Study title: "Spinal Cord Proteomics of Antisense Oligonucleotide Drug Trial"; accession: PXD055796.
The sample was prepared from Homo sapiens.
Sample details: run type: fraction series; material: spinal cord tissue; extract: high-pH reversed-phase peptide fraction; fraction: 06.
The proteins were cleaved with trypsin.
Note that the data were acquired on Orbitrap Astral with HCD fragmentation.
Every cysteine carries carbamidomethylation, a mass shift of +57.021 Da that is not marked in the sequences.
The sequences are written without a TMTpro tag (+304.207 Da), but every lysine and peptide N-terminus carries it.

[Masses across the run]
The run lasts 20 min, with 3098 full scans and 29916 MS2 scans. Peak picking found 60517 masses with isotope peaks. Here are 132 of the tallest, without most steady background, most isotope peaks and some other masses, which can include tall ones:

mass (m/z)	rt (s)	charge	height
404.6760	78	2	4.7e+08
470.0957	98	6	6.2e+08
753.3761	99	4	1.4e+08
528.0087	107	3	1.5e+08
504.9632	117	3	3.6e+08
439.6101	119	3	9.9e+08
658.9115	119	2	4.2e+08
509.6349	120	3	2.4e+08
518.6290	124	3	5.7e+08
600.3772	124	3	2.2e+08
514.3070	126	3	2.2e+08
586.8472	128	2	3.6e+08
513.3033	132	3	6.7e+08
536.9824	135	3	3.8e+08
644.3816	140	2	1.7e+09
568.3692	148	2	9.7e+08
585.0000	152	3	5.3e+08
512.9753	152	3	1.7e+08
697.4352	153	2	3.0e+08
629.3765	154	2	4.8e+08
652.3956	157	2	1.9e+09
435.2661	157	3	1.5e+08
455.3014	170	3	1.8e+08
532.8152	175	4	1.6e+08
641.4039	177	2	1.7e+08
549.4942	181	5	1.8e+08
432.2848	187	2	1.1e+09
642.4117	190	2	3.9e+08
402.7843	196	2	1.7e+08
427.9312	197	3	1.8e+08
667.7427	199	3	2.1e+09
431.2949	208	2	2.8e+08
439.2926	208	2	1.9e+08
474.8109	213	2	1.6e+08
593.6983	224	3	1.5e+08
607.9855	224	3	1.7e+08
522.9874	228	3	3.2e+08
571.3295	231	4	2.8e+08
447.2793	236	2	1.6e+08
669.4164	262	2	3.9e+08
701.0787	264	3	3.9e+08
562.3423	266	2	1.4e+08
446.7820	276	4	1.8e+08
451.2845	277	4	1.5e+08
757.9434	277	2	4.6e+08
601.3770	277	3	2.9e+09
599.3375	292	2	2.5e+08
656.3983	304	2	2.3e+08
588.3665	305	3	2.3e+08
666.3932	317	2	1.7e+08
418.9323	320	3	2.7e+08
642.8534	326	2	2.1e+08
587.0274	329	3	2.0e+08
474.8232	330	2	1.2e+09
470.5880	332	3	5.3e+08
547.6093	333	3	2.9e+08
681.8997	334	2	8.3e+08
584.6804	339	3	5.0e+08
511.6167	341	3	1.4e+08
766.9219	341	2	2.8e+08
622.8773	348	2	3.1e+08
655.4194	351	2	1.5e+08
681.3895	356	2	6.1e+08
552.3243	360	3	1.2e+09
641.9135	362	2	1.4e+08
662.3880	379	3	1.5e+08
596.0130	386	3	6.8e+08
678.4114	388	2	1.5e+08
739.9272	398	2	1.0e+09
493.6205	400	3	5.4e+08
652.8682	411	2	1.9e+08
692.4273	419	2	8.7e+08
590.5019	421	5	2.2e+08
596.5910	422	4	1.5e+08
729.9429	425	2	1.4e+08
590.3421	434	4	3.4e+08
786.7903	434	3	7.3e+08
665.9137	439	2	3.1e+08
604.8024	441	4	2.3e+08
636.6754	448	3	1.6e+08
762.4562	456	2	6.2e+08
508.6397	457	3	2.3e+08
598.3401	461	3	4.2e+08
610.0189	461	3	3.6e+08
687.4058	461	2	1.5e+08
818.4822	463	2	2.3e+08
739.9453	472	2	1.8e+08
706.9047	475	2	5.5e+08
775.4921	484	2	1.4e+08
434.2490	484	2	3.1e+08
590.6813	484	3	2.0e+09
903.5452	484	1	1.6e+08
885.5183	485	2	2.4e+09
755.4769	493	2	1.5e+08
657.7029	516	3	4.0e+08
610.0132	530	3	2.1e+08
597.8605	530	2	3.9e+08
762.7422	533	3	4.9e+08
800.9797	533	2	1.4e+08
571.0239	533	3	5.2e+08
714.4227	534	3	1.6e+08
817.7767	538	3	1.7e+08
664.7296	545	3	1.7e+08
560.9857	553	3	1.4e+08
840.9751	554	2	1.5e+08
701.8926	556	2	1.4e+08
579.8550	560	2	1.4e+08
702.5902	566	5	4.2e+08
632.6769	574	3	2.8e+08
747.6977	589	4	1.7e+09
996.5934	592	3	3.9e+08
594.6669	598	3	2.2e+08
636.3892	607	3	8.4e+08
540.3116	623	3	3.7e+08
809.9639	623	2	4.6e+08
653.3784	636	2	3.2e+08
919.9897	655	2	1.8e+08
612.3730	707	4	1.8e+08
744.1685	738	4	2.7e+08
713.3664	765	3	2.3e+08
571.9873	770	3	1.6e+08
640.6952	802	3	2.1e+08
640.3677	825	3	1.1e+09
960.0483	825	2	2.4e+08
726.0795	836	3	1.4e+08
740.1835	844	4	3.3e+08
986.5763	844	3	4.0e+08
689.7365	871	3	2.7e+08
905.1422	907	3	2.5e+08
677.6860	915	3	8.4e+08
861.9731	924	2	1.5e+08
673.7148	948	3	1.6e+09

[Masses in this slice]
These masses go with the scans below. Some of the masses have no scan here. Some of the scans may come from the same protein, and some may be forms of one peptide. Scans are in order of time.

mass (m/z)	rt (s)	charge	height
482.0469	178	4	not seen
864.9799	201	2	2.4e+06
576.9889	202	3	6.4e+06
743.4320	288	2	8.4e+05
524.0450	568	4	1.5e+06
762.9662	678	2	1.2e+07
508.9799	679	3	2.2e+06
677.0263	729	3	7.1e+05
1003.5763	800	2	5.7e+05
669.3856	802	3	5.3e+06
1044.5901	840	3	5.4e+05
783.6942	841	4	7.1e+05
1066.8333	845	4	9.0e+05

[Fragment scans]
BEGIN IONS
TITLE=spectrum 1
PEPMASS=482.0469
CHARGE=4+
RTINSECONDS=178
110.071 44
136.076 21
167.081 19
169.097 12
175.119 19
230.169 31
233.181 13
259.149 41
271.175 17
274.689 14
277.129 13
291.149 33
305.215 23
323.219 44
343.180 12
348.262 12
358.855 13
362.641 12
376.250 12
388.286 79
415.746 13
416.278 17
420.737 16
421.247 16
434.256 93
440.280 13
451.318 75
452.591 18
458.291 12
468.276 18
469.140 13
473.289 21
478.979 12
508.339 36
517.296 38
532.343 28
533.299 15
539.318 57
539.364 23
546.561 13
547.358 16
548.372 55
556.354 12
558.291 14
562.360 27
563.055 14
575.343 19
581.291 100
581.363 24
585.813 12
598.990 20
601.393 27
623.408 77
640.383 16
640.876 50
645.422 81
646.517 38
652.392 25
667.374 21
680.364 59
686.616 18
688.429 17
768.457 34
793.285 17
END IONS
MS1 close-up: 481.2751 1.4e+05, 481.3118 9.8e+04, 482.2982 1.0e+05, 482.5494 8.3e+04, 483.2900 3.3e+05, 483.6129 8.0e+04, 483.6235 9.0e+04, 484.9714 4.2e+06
Call: EM(ox)VPAKPPK
Assignment confidence: 0.99
Not ruled out: nothing close
Peak assignments: 274.689 is y2++; 305.215 is whole tag; 323.219 is y3++; 434.256 is b1+; 451.318 is y1+; 517.296 is b2-CH4SO+; 539.364 is y4++; 548.372 is y2+; 581.291 is b2+; 601.393 is int. PAK; 623.408 is y6++; 640.876 is b6++; 645.422 is y3+; 680.364 is b3+

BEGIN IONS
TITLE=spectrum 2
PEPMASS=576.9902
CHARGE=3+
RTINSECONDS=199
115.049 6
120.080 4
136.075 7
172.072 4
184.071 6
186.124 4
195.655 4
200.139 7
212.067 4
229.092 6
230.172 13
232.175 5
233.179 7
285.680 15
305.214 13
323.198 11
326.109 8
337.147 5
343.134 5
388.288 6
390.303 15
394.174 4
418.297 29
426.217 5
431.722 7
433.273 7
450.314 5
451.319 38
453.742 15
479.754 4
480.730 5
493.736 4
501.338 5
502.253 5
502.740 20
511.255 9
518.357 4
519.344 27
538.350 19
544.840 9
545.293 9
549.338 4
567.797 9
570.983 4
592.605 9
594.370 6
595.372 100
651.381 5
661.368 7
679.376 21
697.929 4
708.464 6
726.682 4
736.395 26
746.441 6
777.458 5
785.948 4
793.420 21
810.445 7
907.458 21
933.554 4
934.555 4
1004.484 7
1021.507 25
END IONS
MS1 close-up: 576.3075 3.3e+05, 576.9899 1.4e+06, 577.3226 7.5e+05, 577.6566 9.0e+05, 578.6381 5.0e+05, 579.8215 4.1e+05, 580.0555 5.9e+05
Call: ITCGGNNIGSK
Assignment confidence: 0.99
Not ruled out: nothing close
Peak assignments: 115.049 is int. GG; 172.072 is int. GN; 229.092 is int. NN; 305.214 is whole tag; 343.134 is int. GGNN; 390.303 is a1+; 418.297 is b1+; 451.319 is y1+; 501.338 is b2-H2O+; 519.344 is b2+; 538.350 is y2+; 570.983 is precursor-H2O+++; 595.372 is y3+; 651.381 is a3+; 661.368 is b3-H2O+; 679.376 is b3+; 708.464 is y4+; 736.395 is b4+; 793.420 is b5+; 907.458 is b6+; 1004.484 is b7-NH3+; 1021.507 is b7+

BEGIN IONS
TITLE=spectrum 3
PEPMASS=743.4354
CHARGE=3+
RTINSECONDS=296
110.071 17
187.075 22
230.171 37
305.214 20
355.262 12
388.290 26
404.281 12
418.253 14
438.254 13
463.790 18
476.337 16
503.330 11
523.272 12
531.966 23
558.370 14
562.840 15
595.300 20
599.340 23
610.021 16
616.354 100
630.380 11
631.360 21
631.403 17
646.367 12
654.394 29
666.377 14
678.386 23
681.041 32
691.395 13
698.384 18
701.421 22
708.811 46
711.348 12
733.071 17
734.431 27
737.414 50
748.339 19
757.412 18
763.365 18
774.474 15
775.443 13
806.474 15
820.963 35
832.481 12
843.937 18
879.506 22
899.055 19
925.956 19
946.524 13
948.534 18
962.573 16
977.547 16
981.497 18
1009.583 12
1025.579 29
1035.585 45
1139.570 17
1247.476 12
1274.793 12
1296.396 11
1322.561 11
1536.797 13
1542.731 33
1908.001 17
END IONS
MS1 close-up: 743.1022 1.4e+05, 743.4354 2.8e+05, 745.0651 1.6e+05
Call: LFVFRLEFFHHK
Assignment confidence: 0.20
Not ruled out: STLRGHQRIHTGEK (confidence 0.05)
The evidence is split between these peptides.
Peak assignments for the leading candidate: 110.071 is imm(H); 305.214 is whole tag; 631.360 is y7++; 820.963 is b10++; 832.481 is y10++

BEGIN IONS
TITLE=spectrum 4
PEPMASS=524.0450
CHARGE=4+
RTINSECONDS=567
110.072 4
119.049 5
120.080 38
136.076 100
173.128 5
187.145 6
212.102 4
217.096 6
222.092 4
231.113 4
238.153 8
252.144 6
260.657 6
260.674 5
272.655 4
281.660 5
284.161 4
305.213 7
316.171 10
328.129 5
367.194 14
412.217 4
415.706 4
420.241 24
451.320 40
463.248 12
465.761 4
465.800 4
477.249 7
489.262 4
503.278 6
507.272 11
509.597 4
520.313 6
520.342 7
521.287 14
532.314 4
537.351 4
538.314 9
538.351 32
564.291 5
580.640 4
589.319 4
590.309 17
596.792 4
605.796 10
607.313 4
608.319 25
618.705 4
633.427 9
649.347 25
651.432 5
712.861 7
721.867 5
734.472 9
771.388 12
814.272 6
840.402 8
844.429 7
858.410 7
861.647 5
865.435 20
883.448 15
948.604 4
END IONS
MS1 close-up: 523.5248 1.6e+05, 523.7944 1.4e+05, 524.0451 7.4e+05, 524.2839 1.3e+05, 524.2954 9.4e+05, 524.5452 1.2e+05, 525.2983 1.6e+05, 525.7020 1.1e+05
Call: unidentified

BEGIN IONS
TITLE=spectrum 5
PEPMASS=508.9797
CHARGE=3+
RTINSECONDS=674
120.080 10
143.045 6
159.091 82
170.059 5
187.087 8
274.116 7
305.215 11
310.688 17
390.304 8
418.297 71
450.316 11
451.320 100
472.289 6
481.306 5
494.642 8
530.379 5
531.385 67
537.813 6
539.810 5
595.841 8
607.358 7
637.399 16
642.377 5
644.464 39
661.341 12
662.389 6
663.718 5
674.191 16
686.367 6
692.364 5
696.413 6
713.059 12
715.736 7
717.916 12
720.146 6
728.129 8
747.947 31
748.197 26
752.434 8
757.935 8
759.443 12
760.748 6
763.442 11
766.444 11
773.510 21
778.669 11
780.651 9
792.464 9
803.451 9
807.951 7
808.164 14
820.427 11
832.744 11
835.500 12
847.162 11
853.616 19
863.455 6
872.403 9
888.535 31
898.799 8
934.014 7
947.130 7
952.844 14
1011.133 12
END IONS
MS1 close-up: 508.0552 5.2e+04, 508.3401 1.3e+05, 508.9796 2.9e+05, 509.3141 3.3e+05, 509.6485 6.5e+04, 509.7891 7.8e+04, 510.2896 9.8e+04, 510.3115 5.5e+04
Call: ILIEDWK
Assignment confidence: 0.98
Not ruled out: nothing close
Peak assignments: 159.091 is imm(W); 305.215 is whole tag; 310.688 is y2-NH3++; 390.304 is a1+; 418.297 is b1+; 451.320 is y1+; 531.385 is b2+; 637.399 is y2+; 644.464 is b3+; 752.434 is y3+; 773.510 is b4+; 863.455 is y4-H2O+; 888.535 is b5+

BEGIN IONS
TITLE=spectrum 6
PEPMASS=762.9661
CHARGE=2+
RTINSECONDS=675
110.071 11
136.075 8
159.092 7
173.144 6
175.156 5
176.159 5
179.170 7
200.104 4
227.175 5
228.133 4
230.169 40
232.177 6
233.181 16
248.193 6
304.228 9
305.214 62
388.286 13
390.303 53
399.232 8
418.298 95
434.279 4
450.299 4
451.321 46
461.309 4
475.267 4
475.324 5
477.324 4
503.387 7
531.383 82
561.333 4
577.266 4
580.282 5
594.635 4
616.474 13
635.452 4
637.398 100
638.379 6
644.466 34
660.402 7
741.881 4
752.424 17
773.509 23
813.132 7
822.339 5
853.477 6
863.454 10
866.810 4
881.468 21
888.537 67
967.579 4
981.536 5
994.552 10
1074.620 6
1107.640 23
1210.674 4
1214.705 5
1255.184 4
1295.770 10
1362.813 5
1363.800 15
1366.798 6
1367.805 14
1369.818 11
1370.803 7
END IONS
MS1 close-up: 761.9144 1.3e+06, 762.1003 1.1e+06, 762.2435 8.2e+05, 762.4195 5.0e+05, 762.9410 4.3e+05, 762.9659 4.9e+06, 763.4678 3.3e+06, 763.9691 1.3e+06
Same neutral mass as scan 5, at another charge and at about the same time. Recurring here: scan 5's b1+, b2+, b3+, b4+, b5+, y1+, y2+ and y3+.
Call: ILIEDWK
Assignment confidence: 0.99
Not ruled out: nothing close
Peak assignments: 159.092 is imm(W); 227.175 is int. LI; 305.214 is whole tag; 390.303 is a1+; 418.298 is b1+; 451.321 is y1+; 503.387 is a2+; 531.383 is b2+; 616.474 is a3+; 637.398 is y2+; 644.466 is b3+; 752.424 is y3+; 773.509 is b4+; 863.454 is y4-H2O+; 881.468 is y4+; 888.537 is b5+; 994.552 is y5+; 1074.620 is b6+; 1107.640 is y6+

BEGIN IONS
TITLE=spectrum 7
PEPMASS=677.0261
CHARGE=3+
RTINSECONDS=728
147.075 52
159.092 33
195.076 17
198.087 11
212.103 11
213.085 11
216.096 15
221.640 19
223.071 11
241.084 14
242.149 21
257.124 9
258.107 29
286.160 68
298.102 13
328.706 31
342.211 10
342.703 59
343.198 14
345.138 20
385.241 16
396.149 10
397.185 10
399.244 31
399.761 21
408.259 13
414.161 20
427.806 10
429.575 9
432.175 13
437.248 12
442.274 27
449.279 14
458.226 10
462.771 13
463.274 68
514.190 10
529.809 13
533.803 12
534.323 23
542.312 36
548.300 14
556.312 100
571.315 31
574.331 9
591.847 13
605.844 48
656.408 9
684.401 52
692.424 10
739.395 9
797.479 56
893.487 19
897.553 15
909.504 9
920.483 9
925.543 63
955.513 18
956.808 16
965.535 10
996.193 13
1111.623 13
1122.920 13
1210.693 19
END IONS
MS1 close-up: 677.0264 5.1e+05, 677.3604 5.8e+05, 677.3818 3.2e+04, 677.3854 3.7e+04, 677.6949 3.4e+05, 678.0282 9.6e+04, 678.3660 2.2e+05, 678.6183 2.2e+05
Call: HEILQWVLQTDSQQ
Assignment confidence: 0.99
Not ruled out: nothing close
Peak assignments: 147.075 is y1+; 159.092 is imm(W); 198.087 is int. SQ-H2O; 216.096 is int. SQ; 221.640 is b1++; 242.149 is int. LQ; 257.124 is y2-H2O+; 258.107 is y2-NH3+; 286.160 is b2++; 342.703 is b3++; 343.198 is int. LQT; 345.138 is y3-NH3+; 399.244 is b4++; 432.175 is int. QTDS; 442.274 is b1+; 458.226 is int. LQTD; 463.274 is b5++; 556.312 is b6++; 571.315 is b2+; 605.844 is b7++; 656.408 is a3+; 684.401 is b3+; 797.479 is b4+; 925.543 is b5+; 1111.623 is b6+; 1210.693 is b7+

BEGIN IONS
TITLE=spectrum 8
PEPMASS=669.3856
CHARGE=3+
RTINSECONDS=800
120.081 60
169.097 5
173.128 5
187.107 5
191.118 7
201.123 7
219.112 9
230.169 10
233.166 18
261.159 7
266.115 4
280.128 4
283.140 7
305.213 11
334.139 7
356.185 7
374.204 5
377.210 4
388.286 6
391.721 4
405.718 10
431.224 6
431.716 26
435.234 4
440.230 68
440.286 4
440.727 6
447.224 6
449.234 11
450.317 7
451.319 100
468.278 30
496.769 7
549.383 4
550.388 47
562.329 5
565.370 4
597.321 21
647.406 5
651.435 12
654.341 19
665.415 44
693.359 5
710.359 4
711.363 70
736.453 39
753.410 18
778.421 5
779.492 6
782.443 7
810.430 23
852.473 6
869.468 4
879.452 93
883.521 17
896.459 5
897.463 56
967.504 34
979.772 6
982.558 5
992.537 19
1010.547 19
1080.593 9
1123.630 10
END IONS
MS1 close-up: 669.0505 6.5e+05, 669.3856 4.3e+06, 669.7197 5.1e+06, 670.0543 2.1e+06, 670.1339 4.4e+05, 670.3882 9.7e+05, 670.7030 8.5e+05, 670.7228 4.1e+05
Call: YENVSILFADVK
Assignment confidence: 0.99
Not ruled out: nothing close
Peak assignments: 120.081 is imm(F); 169.097 is int. VS-H2O; 173.128 is int. SI-CO; 187.107 is int. VS; 191.118 is int. FA-CO; 201.123 is int. SI; 219.112 is int. FA; 233.166 is int. LF-CO; 261.159 is int. LF; 305.213 is whole tag; 334.139 is int. FAD; 440.286 is a1+; 447.224 is int. LFAD; 451.319 is y1+; 468.278 is b1+; 550.388 is y2+; 597.321 is b2+; 647.406 is y3-H2O+; 665.415 is y3+; 693.359 is b3-H2O+; 711.363 is b3+; 736.453 is y4+; 810.430 is b4+; 869.468 is a5+; 879.452 is b5-H2O+; 883.521 is y5+; 897.463 is b5+; 982.558 is a6+; 992.537 is b6-H2O+; 1010.547 is b6+; 1123.630 is b7+

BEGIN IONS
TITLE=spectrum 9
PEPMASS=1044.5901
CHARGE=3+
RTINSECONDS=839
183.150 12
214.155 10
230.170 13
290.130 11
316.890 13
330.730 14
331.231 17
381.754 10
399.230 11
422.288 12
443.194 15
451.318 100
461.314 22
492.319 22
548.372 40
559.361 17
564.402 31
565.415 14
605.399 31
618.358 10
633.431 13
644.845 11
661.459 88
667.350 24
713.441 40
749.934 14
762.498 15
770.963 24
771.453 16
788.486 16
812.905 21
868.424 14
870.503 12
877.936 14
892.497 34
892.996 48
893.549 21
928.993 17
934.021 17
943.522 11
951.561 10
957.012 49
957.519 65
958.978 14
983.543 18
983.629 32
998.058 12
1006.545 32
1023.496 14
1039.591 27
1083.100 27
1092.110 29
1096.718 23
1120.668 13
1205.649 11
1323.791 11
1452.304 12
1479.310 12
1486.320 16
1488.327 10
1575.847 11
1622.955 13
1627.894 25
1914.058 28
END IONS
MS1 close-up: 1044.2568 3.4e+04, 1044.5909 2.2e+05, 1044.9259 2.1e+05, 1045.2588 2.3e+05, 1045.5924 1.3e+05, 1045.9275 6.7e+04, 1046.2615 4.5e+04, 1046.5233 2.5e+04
Call: RPNVVLLLTDDQDEVLGGMTPLK
Assignment confidence: 0.99
Not ruled out: nothing close
Peak assignments: 331.231 is y3++; 381.754 is y4++; 451.318 is y1+; 461.314 is b1+; 492.319 is b6++; 564.402 is y2+; 605.399 is b8++; 661.459 is y3+; 713.441 is b10++; 762.498 is y4+; 770.963 is b11++; 892.497 is b13++; 892.996 is b13++ isotope; 893.549 is y5+; 957.012 is b14++; 957.519 is b14++ isotope; 983.629 is b6+; 1006.545 is b15++; 1083.100 is b17-NH3++; 1096.718 is b7+; 1120.668 is y8+

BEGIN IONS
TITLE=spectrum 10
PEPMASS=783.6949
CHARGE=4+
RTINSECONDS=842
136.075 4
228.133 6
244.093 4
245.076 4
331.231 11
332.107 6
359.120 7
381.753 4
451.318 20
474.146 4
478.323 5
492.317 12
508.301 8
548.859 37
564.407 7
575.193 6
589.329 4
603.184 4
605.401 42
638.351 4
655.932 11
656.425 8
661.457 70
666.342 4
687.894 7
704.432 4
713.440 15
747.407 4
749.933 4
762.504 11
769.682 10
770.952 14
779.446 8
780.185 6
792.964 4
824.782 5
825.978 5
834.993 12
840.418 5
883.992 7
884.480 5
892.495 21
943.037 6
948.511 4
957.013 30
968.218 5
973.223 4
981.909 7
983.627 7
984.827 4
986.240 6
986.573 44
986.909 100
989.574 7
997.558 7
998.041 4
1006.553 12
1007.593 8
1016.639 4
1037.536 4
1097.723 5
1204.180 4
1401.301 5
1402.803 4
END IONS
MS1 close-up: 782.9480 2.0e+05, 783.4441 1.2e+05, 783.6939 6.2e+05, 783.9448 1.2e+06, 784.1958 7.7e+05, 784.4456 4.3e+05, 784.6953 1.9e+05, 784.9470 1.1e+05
Same neutral mass as scan 9, in a different charge state and at about the same time. The peaks in common include that scan's b14++, b15++, y1+, y2+, y3+, y3++, y4+ and y4++.
Call: RPNVVLLLTDDQDEVLGGMTPLK
Assignment confidence: 0.98
Not ruled out: nothing close
Peak assignments: 228.133 is int. LGG; 244.093 is int. DQ; 245.076 is int. DE; 331.231 is y3++; 332.107 is int. TDD; 359.120 is int. DDQ; 381.753 is y4++; 451.318 is y1+; 474.146 is int. DDQD; 492.317 is b6++; 548.859 is b7++; 564.407 is y2+; 605.401 is b8++; 655.932 is b9++; 661.457 is y3+; 704.432 is b10-H2O++; 713.440 is b10++; 762.504 is y4+; 770.952 is b11++; 779.446 is precursor-NH3++++; 825.978 is b12-H2O++; 834.993 is b12++; 883.992 is b13-NH3++; 892.495 is b13++; 948.511 is b14-NH3++; 957.013 is b14++; 983.627 is b6+; 989.574 is y7-H2O+; 997.558 is b15-H2O++; 998.041 is b15-NH3++; 1006.553 is b15++; 1007.593 is y7+

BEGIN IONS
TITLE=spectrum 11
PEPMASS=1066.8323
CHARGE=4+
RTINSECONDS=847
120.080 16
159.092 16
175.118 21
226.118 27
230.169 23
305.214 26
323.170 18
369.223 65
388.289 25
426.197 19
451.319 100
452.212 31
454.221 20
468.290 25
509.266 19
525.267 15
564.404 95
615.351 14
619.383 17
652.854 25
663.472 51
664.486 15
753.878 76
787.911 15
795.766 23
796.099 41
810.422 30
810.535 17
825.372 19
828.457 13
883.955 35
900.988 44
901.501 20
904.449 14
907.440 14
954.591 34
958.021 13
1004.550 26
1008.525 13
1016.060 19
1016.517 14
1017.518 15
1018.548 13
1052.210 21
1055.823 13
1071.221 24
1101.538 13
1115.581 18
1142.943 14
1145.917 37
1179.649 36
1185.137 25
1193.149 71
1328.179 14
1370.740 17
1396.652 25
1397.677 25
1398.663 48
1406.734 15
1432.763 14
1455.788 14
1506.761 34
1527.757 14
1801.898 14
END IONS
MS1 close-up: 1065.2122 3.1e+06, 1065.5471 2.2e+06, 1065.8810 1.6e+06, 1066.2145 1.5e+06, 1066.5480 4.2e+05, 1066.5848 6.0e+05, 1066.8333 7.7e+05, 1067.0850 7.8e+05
Call: NREEMLLNSDIFWKPQEAVQGDVGSFVLK isolated at M+2
Assignment confidence: 0.90
Not ruled out: nothing close
Peak assignments: 120.080 is imm(F); 159.092 is imm(W); 305.214 is whole tag; 426.197 is int. PQEA; 451.319 is y1+; 525.267 is int. PQEAV; 564.404 is y2+; 652.854 is b8++; 663.472 is y3+; 753.878 is b10++; 795.766 is b14+++; 796.099 is b14+++ isotope; 810.422 is b11++; 810.535 is y4+; 883.955 is b12++; 954.591 is y6+; 1193.149 is b14++; 1506.761 is b10+

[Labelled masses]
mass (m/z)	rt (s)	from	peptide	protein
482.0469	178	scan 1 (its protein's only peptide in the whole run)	EM(ox)VPAKPPK	ILVBL (rests on one peptide)
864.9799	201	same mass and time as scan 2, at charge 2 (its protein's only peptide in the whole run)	ITCGGNNIGSK	IGLV3-9 (or a close relative) (rests on one peptide)
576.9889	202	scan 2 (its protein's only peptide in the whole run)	ITCGGNNIGSK	IGLV3-9 (or a close relative) (rests on one peptide)
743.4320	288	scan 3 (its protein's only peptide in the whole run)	LFVFRLEFFHHK (only a guess)	HVCN1, if the peptide is right (rests on one peptide)
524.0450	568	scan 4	no label	-
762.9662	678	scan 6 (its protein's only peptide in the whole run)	ILIEDWK	PRKCSH (rests on one peptide)
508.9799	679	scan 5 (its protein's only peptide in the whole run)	ILIEDWK	PRKCSH (rests on one peptide)
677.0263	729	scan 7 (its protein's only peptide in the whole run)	HEILQWVLQTDSQQ	LRRC59 (rests on one peptide)
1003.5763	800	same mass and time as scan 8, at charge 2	YENVSILFADVK	ADCY8
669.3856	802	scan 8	YENVSILFADVK	ADCY8
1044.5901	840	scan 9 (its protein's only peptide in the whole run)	RPNVVLLLTDDQDEVLGGMTPLK	GNS (rests on one peptide)
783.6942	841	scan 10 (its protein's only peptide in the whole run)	RPNVVLLLTDDQDEVLGGMTPLK	GNS (rests on one peptide)
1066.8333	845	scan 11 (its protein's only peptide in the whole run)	NREEMLLNSDIFWKPQEAVQGDVGSFVLK isolated at M+2	ILVBL (rests on one peptide)

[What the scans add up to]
- Scans 1 and 11: 2 peptides of 2-hydroxyacyl-CoA lyase 2 (ILVBL, A1L0T0). These scans cover residues 222-230 and 376-404 of its 632 residues.